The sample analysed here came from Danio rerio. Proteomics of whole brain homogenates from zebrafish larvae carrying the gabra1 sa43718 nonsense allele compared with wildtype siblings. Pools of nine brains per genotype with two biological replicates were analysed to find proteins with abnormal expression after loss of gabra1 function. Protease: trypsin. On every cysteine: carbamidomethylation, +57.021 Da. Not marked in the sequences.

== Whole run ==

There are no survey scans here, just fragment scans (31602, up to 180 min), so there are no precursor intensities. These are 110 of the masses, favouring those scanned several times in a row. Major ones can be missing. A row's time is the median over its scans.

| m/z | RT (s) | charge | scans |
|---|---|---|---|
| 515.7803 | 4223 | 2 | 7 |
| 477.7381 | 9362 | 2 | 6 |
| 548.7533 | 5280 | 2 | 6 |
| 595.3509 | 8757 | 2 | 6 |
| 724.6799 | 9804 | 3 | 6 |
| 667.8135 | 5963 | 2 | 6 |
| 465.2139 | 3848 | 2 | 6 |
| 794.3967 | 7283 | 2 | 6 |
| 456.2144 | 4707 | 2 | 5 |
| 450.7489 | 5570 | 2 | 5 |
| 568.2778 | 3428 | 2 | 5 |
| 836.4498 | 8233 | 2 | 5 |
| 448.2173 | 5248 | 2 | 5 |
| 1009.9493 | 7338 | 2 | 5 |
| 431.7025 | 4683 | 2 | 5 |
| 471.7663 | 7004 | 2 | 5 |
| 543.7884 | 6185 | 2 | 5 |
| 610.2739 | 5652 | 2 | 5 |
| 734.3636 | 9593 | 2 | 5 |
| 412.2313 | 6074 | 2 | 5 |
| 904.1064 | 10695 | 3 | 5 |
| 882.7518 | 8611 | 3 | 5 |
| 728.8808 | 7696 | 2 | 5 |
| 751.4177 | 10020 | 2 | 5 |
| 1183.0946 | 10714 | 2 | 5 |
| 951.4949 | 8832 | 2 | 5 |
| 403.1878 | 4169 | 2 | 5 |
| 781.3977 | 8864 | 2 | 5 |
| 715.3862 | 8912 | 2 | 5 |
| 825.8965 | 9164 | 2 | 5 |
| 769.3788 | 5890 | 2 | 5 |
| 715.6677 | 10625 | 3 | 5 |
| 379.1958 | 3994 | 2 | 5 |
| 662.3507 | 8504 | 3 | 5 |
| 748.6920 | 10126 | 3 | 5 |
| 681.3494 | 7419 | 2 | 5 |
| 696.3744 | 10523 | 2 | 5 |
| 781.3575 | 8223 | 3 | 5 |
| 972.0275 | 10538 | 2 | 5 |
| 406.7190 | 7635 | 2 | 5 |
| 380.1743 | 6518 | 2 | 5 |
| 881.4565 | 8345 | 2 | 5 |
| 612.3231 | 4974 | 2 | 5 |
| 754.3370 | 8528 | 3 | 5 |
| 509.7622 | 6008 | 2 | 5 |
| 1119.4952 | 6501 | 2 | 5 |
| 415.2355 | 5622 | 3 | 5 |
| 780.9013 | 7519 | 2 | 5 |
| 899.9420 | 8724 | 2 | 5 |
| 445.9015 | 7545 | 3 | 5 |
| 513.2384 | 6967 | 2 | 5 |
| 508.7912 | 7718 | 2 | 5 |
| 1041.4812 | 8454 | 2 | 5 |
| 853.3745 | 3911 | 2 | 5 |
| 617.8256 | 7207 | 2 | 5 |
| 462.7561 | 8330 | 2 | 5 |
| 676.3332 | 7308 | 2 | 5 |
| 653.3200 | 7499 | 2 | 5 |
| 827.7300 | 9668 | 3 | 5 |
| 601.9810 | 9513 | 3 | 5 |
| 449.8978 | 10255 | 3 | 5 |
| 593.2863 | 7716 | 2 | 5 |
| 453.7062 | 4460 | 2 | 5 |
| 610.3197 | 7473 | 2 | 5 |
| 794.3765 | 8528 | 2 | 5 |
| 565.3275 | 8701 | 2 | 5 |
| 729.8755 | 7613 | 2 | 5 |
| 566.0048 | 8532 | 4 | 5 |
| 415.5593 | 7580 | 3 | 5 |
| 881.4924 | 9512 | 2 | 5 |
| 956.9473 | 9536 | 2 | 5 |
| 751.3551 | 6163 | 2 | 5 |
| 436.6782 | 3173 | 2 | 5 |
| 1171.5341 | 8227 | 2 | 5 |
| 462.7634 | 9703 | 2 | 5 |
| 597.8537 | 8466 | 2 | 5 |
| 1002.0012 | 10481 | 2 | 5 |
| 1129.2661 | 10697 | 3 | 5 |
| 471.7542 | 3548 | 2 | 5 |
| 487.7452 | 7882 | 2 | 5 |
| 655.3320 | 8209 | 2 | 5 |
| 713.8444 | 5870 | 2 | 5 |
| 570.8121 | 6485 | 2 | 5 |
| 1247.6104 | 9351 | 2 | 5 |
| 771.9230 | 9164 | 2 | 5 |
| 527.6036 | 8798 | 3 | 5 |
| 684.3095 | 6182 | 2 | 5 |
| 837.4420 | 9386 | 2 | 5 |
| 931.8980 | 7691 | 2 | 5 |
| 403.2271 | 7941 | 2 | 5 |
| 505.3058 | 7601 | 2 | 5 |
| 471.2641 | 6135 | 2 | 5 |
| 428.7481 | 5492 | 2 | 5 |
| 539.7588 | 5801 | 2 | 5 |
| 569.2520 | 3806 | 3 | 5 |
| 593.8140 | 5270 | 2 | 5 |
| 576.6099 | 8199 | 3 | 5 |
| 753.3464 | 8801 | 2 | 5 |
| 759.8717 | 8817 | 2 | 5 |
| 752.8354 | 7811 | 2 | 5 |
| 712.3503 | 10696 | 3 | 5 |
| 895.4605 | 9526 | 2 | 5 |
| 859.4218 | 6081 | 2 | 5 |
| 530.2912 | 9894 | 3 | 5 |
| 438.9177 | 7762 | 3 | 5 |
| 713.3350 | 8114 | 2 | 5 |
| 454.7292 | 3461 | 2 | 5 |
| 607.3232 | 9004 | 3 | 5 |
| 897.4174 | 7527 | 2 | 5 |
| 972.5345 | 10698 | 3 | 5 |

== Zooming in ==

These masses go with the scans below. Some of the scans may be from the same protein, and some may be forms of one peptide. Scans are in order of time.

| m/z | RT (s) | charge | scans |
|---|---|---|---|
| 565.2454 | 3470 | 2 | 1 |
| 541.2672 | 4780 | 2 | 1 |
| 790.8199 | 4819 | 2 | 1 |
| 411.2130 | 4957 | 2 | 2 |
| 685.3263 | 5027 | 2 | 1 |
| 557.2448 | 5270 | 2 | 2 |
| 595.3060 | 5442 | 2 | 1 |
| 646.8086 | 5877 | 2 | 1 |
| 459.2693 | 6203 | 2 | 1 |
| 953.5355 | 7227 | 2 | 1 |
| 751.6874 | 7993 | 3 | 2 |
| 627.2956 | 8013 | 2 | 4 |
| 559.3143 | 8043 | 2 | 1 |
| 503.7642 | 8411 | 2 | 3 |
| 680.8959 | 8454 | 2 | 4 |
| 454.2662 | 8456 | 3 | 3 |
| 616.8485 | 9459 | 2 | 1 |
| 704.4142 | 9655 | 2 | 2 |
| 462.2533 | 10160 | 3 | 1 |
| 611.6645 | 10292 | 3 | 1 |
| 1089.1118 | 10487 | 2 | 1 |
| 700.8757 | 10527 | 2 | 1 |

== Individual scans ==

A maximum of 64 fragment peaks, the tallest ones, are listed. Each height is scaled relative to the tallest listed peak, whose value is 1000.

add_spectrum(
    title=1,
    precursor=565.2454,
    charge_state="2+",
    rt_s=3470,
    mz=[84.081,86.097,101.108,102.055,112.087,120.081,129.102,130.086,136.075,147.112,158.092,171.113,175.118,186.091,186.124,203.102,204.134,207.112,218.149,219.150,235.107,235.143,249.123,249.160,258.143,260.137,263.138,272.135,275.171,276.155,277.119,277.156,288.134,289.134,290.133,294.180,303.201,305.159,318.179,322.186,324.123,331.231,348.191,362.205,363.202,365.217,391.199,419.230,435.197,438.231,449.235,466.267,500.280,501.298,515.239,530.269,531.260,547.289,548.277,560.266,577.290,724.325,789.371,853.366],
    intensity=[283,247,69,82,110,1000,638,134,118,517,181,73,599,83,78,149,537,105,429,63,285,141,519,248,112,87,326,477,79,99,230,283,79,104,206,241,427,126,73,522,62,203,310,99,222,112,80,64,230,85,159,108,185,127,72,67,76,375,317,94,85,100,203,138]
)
Marked peaks: y1 at 147.11, y2 at 204.13, y3 at 275.17, y4 at 362.21, y5 at 449.24, y6 at 577.29, y7 at 724.33, y8 at 853.37, b2 at 277.12, y1-H2O at 129.10, y1-NH3 at 130.09, y2-H2O at 186.12, y3-NH3 at 258.14, y6-NH3 at 560.27, y8-CH4SO at 789.37, a2 at 249.12, imm. K-NH3 at 84.08, imm. K at 101.11, imm. E at 102.06, imm. F at 120.08
ID: FEEM[+15.9949]QSSAGK
Est. probability: 0.99

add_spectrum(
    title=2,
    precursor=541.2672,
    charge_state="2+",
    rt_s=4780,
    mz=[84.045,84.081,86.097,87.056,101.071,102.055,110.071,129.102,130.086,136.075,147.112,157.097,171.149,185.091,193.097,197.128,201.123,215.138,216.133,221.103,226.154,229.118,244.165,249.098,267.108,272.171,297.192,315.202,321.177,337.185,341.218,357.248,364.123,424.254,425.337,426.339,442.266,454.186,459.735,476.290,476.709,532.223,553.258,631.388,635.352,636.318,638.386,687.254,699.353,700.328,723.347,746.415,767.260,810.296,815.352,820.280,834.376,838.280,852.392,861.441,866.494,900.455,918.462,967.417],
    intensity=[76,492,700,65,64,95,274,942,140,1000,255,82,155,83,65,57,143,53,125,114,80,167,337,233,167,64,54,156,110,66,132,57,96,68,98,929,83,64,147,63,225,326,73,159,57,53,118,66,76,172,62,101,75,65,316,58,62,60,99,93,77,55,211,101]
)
Marked peaks: y1 at 147.11, y5 at 631.39, y6 at 746.42, y7 at 861.44, y8 at 918.46, y8²⁺ at 459.74, b7 at 834.38, y1-H2O at 129.10, y1-NH3 at 130.09, y8-H2O at 900.46, a2 at 193.10, imm. K-NH3 at 84.08, imm. L/I at 86.10, imm. N at 87.06, imm. Y at 136.08
ID: YGDDLRNTK
Est. probability: 0.99
Likely co-fragmented peptide: IDESSEVSSK, 2+, precursor 540.76. Ions: b2 at 229.12, y3 at 321.18, b5 at 532.22, y6 at 636.32, y7 at 723.35, y8 at 852.39, y9 at 967.42

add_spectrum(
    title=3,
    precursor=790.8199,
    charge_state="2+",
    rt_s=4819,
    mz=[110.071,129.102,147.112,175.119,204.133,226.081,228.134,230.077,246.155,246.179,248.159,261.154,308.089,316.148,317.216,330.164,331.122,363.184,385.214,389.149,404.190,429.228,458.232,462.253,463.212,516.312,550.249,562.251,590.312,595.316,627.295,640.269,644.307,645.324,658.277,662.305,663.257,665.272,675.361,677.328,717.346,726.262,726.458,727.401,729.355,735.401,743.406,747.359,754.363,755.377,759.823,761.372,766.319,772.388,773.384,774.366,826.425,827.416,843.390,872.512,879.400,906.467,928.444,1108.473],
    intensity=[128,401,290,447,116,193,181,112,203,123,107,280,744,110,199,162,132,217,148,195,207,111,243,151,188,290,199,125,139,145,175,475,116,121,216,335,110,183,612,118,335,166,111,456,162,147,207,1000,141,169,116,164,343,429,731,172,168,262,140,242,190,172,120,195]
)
Marked peaks: y1 at 147.11, y2 at 261.15, y4 at 463.21, y5 at 550.25, y6 at 665.27, y7 at 766.32, y8 at 879.40, y10 at 1108.47, y1-H2O at 129.10, b2-H2O at 226.08
ID: ENNDDNLTDSSDNK
Est. probability: 0.90

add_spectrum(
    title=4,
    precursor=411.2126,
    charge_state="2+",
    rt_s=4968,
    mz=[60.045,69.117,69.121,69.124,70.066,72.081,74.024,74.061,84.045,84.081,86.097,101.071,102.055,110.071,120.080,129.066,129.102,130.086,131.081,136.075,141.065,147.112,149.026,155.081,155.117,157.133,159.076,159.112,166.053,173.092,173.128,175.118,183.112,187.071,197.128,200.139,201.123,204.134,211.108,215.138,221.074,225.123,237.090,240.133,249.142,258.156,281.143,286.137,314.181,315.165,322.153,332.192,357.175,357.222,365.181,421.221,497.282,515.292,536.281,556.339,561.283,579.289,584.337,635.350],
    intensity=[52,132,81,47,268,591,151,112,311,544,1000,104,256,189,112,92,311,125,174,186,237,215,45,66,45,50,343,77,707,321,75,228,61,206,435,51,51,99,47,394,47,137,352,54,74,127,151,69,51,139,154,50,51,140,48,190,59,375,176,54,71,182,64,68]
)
Marked peaks: y1 at 147.11, y2 at 204.13, y3 at 332.19, y4²⁺ at 240.13, y5 at 536.28, y6 at 635.35, b2 at 187.07, b3 at 286.14, y1-H2O at 129.10, y1-NH3 at 130.09, y3-H2O at 314.18, y3-NH3 at 315.17, a2 at 159.08, imm. V at 72.08, imm. E-H2O at 84.05, imm. K-NH3 at 84.08, imm. Q at 101.07, imm. E at 102.06, imm. F at 120.08
ID: GEVGFQGK
Est. probability: 0.99

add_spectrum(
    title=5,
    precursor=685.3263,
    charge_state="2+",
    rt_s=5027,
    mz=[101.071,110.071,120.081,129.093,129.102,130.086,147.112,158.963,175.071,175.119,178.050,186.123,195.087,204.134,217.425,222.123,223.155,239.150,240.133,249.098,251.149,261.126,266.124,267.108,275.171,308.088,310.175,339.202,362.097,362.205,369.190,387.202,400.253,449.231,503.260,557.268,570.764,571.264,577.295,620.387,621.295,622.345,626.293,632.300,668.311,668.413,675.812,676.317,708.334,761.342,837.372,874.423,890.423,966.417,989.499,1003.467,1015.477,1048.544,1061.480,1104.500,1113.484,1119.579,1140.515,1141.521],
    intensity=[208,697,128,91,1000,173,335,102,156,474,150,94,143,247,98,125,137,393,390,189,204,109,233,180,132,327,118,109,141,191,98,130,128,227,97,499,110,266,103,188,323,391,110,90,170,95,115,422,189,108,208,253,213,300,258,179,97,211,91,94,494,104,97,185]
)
Against scan 1, this peptide measures about 240.16 Da heavier. Shared peaks include that scan's y1, y2, y3, y4, y5 and y6.
Marked peaks: y1 at 147.11, y2 at 204.13, y3 at 275.17, y4 at 362.21, y5 at 449.23, y6 at 577.30, y7 at 708.33, y8 at 837.37, y9 at 966.42, y10 at 1113.48, y11²⁺ at 621.30, y1-H2O at 129.10, y1-NH3 at 130.09, y2-H2O at 186.12, b2-H2O at 239.15, b2-NH3 at 240.13, b3-NH3 at 387.20, a1 at 101.07, prec-H2O²⁺ at 676.32, imm. F at 120.08
ID: QKFEEMQSSAGK
Est. probability: 0.99

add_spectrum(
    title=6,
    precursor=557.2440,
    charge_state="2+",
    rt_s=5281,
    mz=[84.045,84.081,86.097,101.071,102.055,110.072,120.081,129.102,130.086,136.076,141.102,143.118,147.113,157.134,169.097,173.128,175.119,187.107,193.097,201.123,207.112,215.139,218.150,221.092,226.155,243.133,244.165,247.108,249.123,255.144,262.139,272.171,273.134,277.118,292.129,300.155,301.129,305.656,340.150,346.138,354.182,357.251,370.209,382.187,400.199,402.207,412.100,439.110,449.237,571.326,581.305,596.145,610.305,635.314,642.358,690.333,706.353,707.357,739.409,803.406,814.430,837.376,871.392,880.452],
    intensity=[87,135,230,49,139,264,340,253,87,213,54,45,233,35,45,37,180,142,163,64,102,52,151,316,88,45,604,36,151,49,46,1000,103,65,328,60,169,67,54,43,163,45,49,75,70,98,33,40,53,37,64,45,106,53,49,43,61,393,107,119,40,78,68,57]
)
Against scan 1, the neutral mass is about 16.00 Da lighter. Shared peaks include that scan's b2, y1 and y5. Shifted by that mass: that scan's y8 to 837.38.
Marked peaks: y1 at 147.11, y5 at 449.24, y8 at 837.38, b2 at 277.12, y1-H2O at 129.10, y1-NH3 at 130.09, y2-NH3 at 187.11, y7-H2O at 690.33, a2 at 249.12, imm. E-H2O at 84.05, imm. K-NH3 at 84.08, imm. Q at 101.07, imm. E at 102.06, imm. F at 120.08
ID: FEEMQSSAGK
Est. probability: 0.90

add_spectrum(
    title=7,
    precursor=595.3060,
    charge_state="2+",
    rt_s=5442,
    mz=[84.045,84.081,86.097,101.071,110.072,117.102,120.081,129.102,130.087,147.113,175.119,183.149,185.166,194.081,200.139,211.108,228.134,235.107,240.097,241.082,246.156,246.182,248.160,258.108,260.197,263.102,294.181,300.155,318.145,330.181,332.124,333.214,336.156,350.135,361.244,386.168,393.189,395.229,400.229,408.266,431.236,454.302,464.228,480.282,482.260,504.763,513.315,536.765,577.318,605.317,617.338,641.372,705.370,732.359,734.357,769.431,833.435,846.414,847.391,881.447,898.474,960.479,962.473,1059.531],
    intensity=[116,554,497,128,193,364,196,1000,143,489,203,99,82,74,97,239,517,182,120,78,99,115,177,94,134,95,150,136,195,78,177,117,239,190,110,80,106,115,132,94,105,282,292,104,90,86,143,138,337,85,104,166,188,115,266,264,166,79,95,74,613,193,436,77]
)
Marked peaks: y1 at 175.12, y2 at 246.16, y3 at 393.19, y4 at 464.23, y5 at 577.32, y6 at 705.37, y7 at 833.44, y8 at 962.47, b2 at 228.13, y4-CH4SO at 400.23, y5-CH4SO at 513.32, y6-CH4SO at 641.37, y7-CH4SO at 769.43, y8-CH4SO at 898.47, y9-H2O²⁺ at 536.77, b2-NH3 at 211.11, a2 at 200.14, int QEQ at 386.17, imm. E-H2O at 84.05, imm. L/I at 86.10, imm. Q at 101.07
ID: VQEQQLAM[+15.9949]AR
Est. probability: 0.99

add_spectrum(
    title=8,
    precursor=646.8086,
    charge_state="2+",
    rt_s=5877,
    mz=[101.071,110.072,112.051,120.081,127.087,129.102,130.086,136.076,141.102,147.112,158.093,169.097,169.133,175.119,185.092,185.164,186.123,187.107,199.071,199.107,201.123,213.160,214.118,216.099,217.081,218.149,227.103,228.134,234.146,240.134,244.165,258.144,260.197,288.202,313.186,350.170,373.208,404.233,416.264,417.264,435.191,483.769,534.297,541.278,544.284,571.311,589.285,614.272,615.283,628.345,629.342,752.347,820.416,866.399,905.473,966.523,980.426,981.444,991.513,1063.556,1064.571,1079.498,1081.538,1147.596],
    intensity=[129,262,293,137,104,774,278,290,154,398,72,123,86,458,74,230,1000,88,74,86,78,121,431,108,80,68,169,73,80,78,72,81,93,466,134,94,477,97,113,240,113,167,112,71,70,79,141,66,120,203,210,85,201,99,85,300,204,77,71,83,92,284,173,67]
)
Marked peaks: y1 at 147.11, y3 at 373.21, y5 at 589.29, y6 at 752.35, y8 at 980.43, y9 at 1079.50, b2 at 214.12, b3 at 313.19, b5 at 541.28, y1-H2O at 129.10, y1-NH3 at 130.09, y2-H2O at 258.14, a2 at 186.12, imm. Y at 136.08
ID: NVVNNYSEPEK
Est. probability: 0.99

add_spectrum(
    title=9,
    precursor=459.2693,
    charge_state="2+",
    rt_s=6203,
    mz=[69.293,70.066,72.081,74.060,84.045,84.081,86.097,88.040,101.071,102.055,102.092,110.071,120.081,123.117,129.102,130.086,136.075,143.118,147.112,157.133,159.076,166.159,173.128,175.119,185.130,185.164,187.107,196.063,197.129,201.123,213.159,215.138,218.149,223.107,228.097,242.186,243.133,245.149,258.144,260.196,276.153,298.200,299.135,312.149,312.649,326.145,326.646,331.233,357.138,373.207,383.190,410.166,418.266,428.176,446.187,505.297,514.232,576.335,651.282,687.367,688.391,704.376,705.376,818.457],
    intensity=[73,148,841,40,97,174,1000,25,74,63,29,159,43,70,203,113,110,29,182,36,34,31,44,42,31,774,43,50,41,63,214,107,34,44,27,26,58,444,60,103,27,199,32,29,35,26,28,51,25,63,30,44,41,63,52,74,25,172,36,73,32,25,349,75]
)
Marked peaks: y1 at 147.11, y2 at 260.20, y3 at 331.23, y4 at 418.27, y5 at 505.30, y6 at 576.34, y7 at 705.38, y8 at 818.46, b2 at 213.16, y1-H2O at 129.10, y1-NH3 at 130.09, y2-H2O at 242.19, y4-NH3²⁺ at 201.12, y7-H2O at 687.37, a2 at 185.16, int AS at 159.08, int LE-CO at 215.14, int LE at 243.13, imm. V at 72.08, imm. E-H2O at 84.05, imm. K-NH3 at 84.08, imm. L/I at 86.10, imm. E at 102.06
ID: VLEASSALK
Est. probability: 0.99

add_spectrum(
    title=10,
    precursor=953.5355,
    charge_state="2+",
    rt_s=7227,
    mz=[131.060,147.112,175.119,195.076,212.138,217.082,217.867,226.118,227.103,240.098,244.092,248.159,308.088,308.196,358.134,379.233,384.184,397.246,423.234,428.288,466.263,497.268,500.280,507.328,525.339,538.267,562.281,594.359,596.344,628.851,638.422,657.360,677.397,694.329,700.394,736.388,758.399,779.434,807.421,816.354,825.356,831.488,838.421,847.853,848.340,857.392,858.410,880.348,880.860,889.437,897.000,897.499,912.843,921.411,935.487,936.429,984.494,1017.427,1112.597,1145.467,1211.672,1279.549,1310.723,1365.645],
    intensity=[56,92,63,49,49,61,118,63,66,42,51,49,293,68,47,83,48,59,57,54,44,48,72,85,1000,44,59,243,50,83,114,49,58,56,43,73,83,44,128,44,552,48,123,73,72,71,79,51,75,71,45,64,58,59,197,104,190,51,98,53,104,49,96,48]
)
Marked peaks: y1 at 147.11, y2 at 248.16, y5 at 562.28, y7 at 758.40, y9 at 984.49, y10 at 1112.60, y11 at 1211.67, y12 at 1310.72, y17²⁺ at 897.00, b5 at 497.27, b6 at 596.34, b7-H2O at 677.40, y17²⁺ 13C at 897.50
ID: LPQGTVVVKPEPVANETK
Est. probability: 0.99

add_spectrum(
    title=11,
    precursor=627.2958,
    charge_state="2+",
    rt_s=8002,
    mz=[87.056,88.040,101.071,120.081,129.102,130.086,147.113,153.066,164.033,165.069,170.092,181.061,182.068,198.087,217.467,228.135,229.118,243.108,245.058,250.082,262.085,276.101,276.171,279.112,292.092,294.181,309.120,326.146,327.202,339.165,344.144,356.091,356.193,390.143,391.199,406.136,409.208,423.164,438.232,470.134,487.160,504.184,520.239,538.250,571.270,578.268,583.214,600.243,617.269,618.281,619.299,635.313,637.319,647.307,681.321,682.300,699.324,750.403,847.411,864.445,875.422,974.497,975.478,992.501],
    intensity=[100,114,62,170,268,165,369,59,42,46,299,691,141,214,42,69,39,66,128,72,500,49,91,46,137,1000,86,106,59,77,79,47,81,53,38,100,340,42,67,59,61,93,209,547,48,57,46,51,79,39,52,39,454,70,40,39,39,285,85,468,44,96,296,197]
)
Marked peaks: y1 at 147.11, y2 at 294.18, y3 at 409.21, y4 at 538.25, y5 at 637.32, y6 at 750.40, y7 at 864.45, y8 at 992.50, b2 at 262.09, b3 at 390.14, b4 at 504.18, b5 at 617.27, y1-H2O at 129.10, y1-NH3 at 130.09, y2-H2O at 276.17, y3-H2O at 391.20, y4-H2O at 520.24, y7-NH3 at 847.41, y8-H2O at 974.50, y8-NH3 at 975.48, b2-CH4SO at 198.09, b2-NH3 at 245.06, b3-CH4SO at 326.15, b4-NH3 at 487.16, b5-NH3 at 600.24, a1 at 87.06, int NL at 228.14, int VE at 229.12, int QN at 243.11, int M[+15.9949]Q at 276.10, int NLV at 327.20, int VED at 344.14, int QNL at 356.19, imm. D at 88.04, imm. Q at 101.07, imm. F at 120.08
ID: NM[+15.9949]QNLVEDFK
Est. probability: 0.99

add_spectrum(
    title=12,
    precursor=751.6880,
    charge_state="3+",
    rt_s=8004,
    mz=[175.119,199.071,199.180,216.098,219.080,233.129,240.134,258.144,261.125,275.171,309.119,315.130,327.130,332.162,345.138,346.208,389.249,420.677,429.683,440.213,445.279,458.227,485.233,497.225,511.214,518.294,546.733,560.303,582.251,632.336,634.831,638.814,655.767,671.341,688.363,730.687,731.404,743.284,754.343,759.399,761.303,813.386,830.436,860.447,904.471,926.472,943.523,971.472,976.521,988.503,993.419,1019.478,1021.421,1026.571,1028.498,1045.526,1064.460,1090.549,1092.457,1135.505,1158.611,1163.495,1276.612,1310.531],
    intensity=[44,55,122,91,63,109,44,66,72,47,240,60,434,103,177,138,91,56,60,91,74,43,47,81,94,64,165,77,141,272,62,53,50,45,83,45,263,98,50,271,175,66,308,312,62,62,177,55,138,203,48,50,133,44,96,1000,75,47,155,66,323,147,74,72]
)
Marked peaks: y2 at 275.17, y3 at 346.21, y4 at 445.28, y5 at 560.30, y6 at 688.36, y7 at 759.40, y8 at 830.44, y9 at 943.52, y10 at 1090.55, b7 at 761.30, b8²⁺ at 429.68, b9 at 1021.42, b9²⁺ at 511.21, b10 at 1092.46, b10²⁺ at 546.73, b11 at 1163.50, b11²⁺ at 582.25, b12 at 1310.53, b12²⁺ at 655.77, y2-NH3 at 258.14, y6-NH3 at 671.34, b8-H2O²⁺ at 420.68, a10 at 1064.46, a11 at 1135.51, int AQD at 315.13, int PYA at 332.16
ID: ADRDESSPYAAM[+15.9949]LAAQDVAQK
Est. probability: 0.99

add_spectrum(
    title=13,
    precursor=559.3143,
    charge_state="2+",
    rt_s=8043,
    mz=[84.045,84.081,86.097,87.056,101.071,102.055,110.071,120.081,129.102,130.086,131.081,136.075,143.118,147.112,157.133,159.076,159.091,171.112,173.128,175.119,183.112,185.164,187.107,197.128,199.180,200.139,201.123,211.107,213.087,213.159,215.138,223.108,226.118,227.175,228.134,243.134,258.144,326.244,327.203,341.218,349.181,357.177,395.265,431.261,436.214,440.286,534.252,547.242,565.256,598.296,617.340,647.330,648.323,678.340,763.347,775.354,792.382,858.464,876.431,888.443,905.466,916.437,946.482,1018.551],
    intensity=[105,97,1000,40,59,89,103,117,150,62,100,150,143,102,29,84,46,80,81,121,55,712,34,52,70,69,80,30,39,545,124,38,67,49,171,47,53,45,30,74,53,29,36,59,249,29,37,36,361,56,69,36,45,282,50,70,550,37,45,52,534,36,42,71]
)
Marked peaks: y1 at 175.12, y3 at 349.18, y4 at 436.21, y5 at 565.26, y6 at 678.34, y7 at 792.38, y8 at 905.47, y9 at 1018.55, b2 at 213.16, b3 at 326.24, b4 at 440.29, y5-H2O at 547.24, y7-NH3 at 775.35, y8-NH3 at 888.44, a2 at 185.16, int LL-CO at 199.18, int LN-CO at 200.14, int LE-CO at 215.14, int LL at 227.18, int LN at 228.13, int LE at 243.13, int LLN at 341.22, int NLE at 357.18, imm. E-H2O at 84.05, imm. L/I at 86.10, imm. N at 87.06, imm. E at 102.06
ID: VLLNLESSSR
Est. probability: 0.99

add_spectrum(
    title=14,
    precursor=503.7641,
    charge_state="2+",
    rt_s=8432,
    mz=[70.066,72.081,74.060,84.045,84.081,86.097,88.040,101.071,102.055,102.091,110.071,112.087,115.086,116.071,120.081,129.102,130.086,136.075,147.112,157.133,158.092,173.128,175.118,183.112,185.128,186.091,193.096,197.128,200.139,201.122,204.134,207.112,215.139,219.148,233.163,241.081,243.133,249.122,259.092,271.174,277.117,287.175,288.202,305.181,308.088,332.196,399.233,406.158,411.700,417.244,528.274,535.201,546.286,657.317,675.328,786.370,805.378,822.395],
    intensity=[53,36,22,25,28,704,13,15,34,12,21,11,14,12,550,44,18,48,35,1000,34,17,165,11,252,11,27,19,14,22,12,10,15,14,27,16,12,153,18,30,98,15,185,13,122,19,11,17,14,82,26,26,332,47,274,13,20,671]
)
Marked peaks: y1 at 175.12, y2 at 288.20, y3 at 417.24, y4 at 546.29, y5 at 675.33, y6 at 822.40, y6²⁺ at 411.70, b2 at 185.13, b3 at 332.20, y1-NH3 at 158.09, y2-NH3 at 271.17, y3-H2O at 399.23, y4-H2O at 528.27, y5-H2O at 657.32, a2 at 157.13, int EL-CO at 215.14, int EE-H2O at 241.08, int EL at 243.13, int FE-CO at 249.12, int EE at 259.09, int FE at 277.12, int FEE at 406.16, int FEEE at 535.20, imm. E-H2O at 84.05, imm. L/I at 86.10, imm. E at 102.06, imm. R-NH3 at 112.09, imm. F at 120.08
ID: AIFEEELR
Est. probability: 0.99

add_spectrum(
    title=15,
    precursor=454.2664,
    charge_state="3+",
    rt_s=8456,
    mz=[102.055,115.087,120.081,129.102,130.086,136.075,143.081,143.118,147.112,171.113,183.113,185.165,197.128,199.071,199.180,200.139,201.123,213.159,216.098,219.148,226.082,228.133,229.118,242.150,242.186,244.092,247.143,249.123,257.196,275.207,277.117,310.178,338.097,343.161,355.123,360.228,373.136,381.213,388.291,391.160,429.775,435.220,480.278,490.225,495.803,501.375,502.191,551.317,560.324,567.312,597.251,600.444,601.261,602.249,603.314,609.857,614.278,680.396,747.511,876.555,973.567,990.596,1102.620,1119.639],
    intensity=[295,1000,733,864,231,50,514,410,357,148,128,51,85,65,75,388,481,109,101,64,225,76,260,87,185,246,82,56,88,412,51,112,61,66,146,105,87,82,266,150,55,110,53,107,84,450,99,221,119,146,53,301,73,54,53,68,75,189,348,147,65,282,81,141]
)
Marked peaks: y1 at 147.11, y2 at 275.21, y3 at 388.29, y4 at 501.38, y5 at 600.44, y6 at 747.51, y7 at 876.56, y8 at 990.60, y8²⁺ at 495.80, y9 at 1119.64, y9²⁺ at 560.32, y10²⁺ at 609.86, b2 at 143.08, b3 at 242.15, b6 at 614.28, y1-H2O at 129.10, y1-NH3 at 130.09, y2-H2O at 257.20, y7-H2O²⁺ at 429.78, y8-NH3 at 973.57, y9-NH3 at 1102.62, y9-H2O²⁺ at 551.32, b6-NH3 at 597.25, a2 at 115.09, int AV-CO at 143.12, int AV at 171.11, int VL-CO at 185.17, int VE-CO at 201.12, int VL at 213.16, int EN-CO at 216.10, int FV-CO at 219.15, int EN-H2O at 226.08, int VE at 229.12, int LK at 242.19, int EN at 244.09, int FV at 247.14, int EF-CO at 249.12, int EF at 277.12, int VEN at 343.16, int ENE-H2O at 355.12, int FVL at 360.23, int ENE at 373.14, int NEF at 391.16, int NEFV at 490.23, imm. E at 102.06, imm. F at 120.08
ID: AAVENEFVLLKK
Est. probability: 0.99

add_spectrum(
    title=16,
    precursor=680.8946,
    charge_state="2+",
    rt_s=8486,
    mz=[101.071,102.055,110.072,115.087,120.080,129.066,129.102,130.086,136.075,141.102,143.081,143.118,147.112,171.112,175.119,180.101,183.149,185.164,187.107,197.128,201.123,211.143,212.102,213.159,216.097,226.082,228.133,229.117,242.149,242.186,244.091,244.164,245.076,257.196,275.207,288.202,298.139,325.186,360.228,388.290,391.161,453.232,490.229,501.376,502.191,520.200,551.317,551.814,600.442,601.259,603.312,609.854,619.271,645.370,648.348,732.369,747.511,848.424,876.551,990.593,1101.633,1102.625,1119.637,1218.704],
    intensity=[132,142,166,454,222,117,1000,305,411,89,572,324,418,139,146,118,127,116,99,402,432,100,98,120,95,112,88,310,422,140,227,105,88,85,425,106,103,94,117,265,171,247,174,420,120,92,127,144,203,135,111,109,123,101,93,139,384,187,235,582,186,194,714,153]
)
The same neutral mass as scan 15, in a different charge state. Recurring here: that scan's y3, y4, y5, y6, y7, y8, y9 and y10²⁺.
Marked peaks: y1 at 147.11, y2 at 275.21, y3 at 388.29, y4 at 501.38, y5 at 600.44, y6 at 747.51, y7 at 876.55, y8 at 990.59, y9 at 1119.64, y10 at 1218.70, y10²⁺ at 609.85, y11²⁺ at 645.37, b2 at 143.08, b3 at 242.15, y1-H2O at 129.10, y1-NH3 at 130.09, y2-H2O at 257.20, y9-H2O at 1101.63, y9-H2O²⁺ at 551.32, y9-NH3²⁺ at 551.81, a2 at 115.09, int AV-CO at 143.12, int AV at 171.11, int VL-CO at 185.16, int VE-CO at 201.12, int VL at 213.16, int EN-CO at 216.10, int EN-H2O at 226.08, int VE at 229.12, int LK at 242.19, int EN at 244.09, int FVL at 360.23, int NEF at 391.16, int NEFV at 490.23, int ENEF at 520.20, imm. E at 102.06, imm. F at 120.08
ID: AAVENEFVLLKK
Est. probability: 0.99

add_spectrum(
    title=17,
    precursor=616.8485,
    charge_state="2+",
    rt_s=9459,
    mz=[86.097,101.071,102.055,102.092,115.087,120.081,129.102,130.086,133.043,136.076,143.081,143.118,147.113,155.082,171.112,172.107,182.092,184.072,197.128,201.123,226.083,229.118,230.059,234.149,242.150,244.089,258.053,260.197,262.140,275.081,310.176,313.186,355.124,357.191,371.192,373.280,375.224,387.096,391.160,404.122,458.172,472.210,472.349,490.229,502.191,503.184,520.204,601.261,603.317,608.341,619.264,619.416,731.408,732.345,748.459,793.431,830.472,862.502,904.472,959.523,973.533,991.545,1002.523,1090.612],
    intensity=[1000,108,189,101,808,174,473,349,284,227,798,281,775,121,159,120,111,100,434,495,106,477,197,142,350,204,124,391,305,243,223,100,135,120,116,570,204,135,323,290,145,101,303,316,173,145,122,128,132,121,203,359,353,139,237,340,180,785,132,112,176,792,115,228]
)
Relative to scan 16, the neutral mass is about 128.09 Da lighter. The peaks in common include scan 16's b2, b3 and y1. Shifted by that mass: that scan's y3 to 260.20 (y2 here), y4 to 373.28 (y3 here), y5 to 472.35 (y4 here), y6 to 619.42 (y5 here), y7 to 748.46 (y6 here).
Marked peaks: y1 at 147.11, y2 at 260.20, y3 at 373.28, y4 at 472.35, y5 at 619.42, y6 at 748.46, y7 at 862.50, y8 at 991.55, y9 at 1090.61, b2 at 143.08, b3 at 242.15, b4 at 371.19, y1-H2O at 129.10, y1-NH3 at 130.09, y8-H2O at 973.53, a2 at 115.09, int AV-CO at 143.12, int AV at 171.11, int VE-CO at 201.12, int VE at 229.12, int NEF at 391.16, int NEFV at 490.23, int ENEF at 520.20, imm. L/I at 86.10, imm. E at 102.06, imm. F at 120.08
ID: AAVENEFVLLK
Est. probability: 0.99
Likely co-fragmented peptide: CNEVIGWLDK, 2+, precursor 617.30. Ions: y2 at 262.14, b2 at 275.08, y3 at 375.22, b3 at 404.12, y6 at 731.41, y7 at 830.47, y8 at 959.52

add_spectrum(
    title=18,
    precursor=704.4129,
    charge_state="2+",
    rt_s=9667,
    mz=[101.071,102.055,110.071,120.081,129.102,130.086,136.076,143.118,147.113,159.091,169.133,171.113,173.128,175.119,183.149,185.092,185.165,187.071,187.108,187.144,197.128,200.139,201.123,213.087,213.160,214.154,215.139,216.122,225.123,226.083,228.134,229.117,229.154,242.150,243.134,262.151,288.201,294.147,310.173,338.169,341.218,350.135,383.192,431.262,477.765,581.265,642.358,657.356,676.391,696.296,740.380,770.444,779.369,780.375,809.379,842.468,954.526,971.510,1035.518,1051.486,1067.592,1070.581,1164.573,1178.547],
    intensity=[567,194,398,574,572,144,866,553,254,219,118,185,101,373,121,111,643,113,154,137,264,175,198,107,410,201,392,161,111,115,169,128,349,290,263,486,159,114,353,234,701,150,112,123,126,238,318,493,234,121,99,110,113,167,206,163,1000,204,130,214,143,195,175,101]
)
Marked peaks: y1 at 147.11, y4 at 431.26, y6 at 657.36, y7 at 770.44, y9 at 954.53, y9²⁺ at 477.77, b2 at 213.16, b3 at 341.22, y1-H2O at 129.10, y1-NH3 at 130.09, a2 at 185.17, int PEGV at 383.19, imm. Q at 101.07, imm. E at 102.06
ID: VLQLPSLPEGVQK
Est. probability: 0.99

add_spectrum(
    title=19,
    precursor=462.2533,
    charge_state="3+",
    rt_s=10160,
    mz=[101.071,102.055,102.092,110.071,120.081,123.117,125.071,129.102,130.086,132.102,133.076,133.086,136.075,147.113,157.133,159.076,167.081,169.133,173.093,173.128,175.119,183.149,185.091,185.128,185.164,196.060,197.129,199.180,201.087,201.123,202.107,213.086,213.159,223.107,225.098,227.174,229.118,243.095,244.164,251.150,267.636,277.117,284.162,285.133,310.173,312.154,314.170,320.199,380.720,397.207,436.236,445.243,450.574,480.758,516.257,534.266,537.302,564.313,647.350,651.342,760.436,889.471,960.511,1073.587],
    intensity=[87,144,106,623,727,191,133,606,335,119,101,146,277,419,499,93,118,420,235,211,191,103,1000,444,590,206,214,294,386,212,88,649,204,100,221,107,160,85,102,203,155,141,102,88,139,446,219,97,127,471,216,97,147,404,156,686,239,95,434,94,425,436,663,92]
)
Marked peaks: y1 at 147.11, y2 at 310.17, y3 at 397.21, y4 at 534.27, y4²⁺ at 267.64, y5 at 647.35, y6 at 760.44, y6²⁺ at 380.72, y7 at 889.47, y7²⁺ at 445.24, y8 at 960.51, y8²⁺ at 480.76, y9 at 1073.59, y9²⁺ at 537.30, b2 at 213.09, b3 at 312.15, y1-H2O at 129.10, y1-NH3 at 130.09, y4-H2O at 516.26, y7-H2O²⁺ at 436.24, a2 at 185.09, a3 at 284.16, int LA-CO at 157.13, int PV-CO at 169.13, int AE-CO at 173.09, int LA at 185.13, int VL-CO at 185.16, int PV at 197.13, int LL-CO at 199.18, int AE at 201.09, int VL at 213.16, int HS at 225.10, int LL at 227.17, int LH at 251.15, int LAE at 314.17, imm. E at 102.06, imm. H at 110.07, imm. Y at 136.08
ID: DPVLAELLHSYK
Est. probability: 0.99

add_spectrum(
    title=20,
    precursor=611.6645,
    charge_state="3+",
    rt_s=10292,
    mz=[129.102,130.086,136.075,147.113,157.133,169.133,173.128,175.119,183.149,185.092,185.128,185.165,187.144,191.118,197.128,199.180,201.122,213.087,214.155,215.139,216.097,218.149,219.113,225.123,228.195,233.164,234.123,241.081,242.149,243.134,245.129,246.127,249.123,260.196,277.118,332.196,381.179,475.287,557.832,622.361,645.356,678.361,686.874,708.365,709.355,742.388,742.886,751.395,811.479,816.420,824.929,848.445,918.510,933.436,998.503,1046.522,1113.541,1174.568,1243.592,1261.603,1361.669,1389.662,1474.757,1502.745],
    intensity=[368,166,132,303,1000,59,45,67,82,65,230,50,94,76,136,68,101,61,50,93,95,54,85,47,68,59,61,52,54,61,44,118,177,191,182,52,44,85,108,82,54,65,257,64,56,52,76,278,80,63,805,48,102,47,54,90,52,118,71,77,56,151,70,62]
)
Relative to scan 14, this peptide measures about 826.46 Da heavier. Shared peaks include scan 14's b2 and b3. Moved by the same mass, divided by the ion's charge: scan 14's y6²⁺ to 824.93 (y13²⁺ here).
Marked peaks: y1 at 147.11, y2 at 260.20, y4 at 475.29, y9²⁺ at 557.83, y11²⁺ at 686.87, y12²⁺ at 751.40, y13²⁺ at 824.93, b2 at 185.13, b3 at 332.20, y1-H2O at 129.10, y1-NH3 at 130.09, y11-NH3²⁺ at 678.36, y12-H2O²⁺ at 742.39, y12-NH3²⁺ at 742.89, y13-NH3²⁺ at 816.42, a2 at 157.13, int LQ-CO at 214.16, int EL-CO at 215.14, int QS at 216.10, int EL-H2O at 225.12, int LQ at 242.15, int EL at 243.13, int FE-CO at 249.12, int FE at 277.12
ID: AIFEEELRELQSQIK
Est. probability: 0.99

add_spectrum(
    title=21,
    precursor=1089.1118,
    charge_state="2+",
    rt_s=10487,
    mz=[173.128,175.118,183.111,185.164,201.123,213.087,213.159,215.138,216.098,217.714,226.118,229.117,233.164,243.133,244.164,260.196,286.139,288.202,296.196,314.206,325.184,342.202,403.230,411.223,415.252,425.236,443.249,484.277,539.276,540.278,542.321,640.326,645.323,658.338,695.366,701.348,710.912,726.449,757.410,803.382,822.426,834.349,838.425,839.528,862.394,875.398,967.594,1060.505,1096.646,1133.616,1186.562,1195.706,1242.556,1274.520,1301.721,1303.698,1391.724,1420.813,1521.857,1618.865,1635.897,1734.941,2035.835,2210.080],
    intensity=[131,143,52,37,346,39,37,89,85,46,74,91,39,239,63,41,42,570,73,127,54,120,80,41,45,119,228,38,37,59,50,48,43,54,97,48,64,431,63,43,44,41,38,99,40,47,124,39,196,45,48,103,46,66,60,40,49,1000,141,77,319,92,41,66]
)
Marked peaks: y1 at 175.12, y2 at 288.20, y3 at 403.23, y6 at 726.45, y7 at 839.53, y8 at 967.59, y9 at 1096.65, y10 at 1195.71, y12 at 1420.81, y12²⁺ at 710.91, y13 at 1521.86, y14 at 1635.90, y15 at 1734.94, b2 at 201.12, b3 at 314.21, b4 at 443.25, b5 at 542.32, b7 at 757.41, y14-NH3 at 1618.87, b2-H2O at 183.11, b3-H2O at 296.20, b4-H2O at 425.24, a2 at 173.13, a4 at 415.25, int VL-CO at 185.16, int VL at 213.16, int LE-CO at 215.14, int NT at 216.10, int PQ at 226.12, int EV at 229.12, int LE at 243.13, int PQV at 325.18, int VLE at 342.20, int PQVEQL at 695.37
ID: TVLEVNTPQVEQLPLLDIR
Est. probability: 0.99

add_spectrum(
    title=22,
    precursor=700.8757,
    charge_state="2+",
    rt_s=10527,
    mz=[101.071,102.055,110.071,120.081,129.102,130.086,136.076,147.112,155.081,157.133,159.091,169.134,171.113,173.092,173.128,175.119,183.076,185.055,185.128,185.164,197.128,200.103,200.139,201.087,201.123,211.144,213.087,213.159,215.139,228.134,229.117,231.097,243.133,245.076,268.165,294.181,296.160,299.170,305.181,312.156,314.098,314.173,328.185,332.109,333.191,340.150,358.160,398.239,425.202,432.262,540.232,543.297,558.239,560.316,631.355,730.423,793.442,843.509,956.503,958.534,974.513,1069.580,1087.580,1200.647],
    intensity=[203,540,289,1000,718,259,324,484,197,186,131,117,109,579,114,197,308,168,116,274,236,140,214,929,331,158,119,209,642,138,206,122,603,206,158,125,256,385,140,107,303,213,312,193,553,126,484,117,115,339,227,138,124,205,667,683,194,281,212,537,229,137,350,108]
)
Marked peaks: y1 at 147.11, y2 at 333.19, y3 at 432.26, y4 at 560.32, y5 at 631.36, y6 at 730.42, y7 at 843.51, y8 at 958.53, y9 at 1087.58, y10 at 1200.65, b2 at 201.09, b3 at 314.17, b5 at 558.24, y1-H2O at 129.10, y1-NH3 at 130.09, y4-NH3 at 543.30, b2-H2O at 183.08, b3-H2O at 296.16, b4-H2O at 425.20, b5-H2O at 540.23, a1 at 102.06, a2 at 173.09, int AL-CO at 157.13, int VA at 171.11, int AL at 185.13, int IV-CO at 185.16, int AQ at 200.10, int QV-CO at 200.14, int DI-CO at 201.12, int IV at 213.16, int LE-CO at 215.14, int QV at 228.13, int DI at 229.12, int LE at 243.13, int ED at 245.08, int VAQ at 299.17, int DIV at 328.19, int LED-H2O at 340.15, int LED at 358.16, int VAQV at 398.24, imm. Q at 101.07, imm. W at 159.09
ID: EALEDIVAQVWK
Est. probability: 0.99
Likely co-fragmented peptide: DSELYLDLFASK, 2+, precursor 700.85. Ions: y3 at 305.18, b3 at 332.11, y7 at 793.44, y8 at 956.50

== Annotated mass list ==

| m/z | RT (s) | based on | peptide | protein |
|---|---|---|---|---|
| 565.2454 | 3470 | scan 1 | FEEM[+15.9949]QSSAGK | krt5 (or a close relative) |
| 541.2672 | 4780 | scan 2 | YGDDLRNTK | krt5 (or a close relative) |
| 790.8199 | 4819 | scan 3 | ENNDDNLTDSSDNK | atrx |
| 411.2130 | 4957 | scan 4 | GEVGFQGK | col11a2 |
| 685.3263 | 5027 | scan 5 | QKFEEMQSSAGK | krt5 (or a close relative) |
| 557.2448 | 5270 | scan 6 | FEEMQSSAGK | krt5 (or a close relative) |
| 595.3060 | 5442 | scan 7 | VQEQQLAM[+15.9949]AR | atrx |
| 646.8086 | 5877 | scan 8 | NVVNNYSEPEK | epn2 |
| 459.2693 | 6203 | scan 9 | VLEASSALK | atrx |
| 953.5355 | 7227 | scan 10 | LPQGTVVVKPEPVANETK | atrx |
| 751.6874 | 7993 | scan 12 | ADRDESSPYAAM[+15.9949]LAAQDVAQK | rps14 |
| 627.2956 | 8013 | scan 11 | NM[+15.9949]QNLVEDFK | krt5 (or a close relative) |
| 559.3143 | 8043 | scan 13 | VLLNLESSSR | atrx |
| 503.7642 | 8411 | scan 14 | AIFEEELR | krt5 (or a close relative) |
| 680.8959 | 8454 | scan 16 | AAVENEFVLLKK | krt5 (or a close relative) |
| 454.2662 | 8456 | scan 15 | AAVENEFVLLKK | krt5 (or a close relative) |
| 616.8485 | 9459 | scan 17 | AAVENEFVLLK | krt5 (or a close relative) |
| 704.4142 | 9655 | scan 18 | VLQLPSLPEGVQK | col11a2 |
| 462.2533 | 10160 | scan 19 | DPVLAELLHSYK | atrx |
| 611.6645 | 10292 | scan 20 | AIFEEELRELQSQIK | krt5 (or a close relative) |
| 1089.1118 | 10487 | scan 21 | TVLEVNTPQVEQLPLLDIR | col11a2 |
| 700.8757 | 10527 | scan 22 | EALEDIVAQVWK | atrx |

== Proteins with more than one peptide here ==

- Scans 1, 2, 5, 6, 11, 14, 15, 16, 17 and 20: 8 peptides of Keratin 5 (krt5, F1QV31). These scans cover residues 233-242, 253-264, 292-306 and 350-370 of its 566 residues.
- Scans 3, 7, 9, 10, 13, 19 and 22: 7 peptides of DNA helicase (atrx, A0A8M9QKH6). These scans cover residues 111-128, 274-283, 549-562, 1816-1827, 1914-1922, 1927-1938 and 1993-2002 of its 2053 residues.
- Scans 4, 18 and 21: 3 peptides of Collagen alpha-2(XI) chain isoform X1 (col11a2, A0AB32T5W0). These scans cover residues 35-47, 1195-1202 and 2020-2038 of its 2060 residues.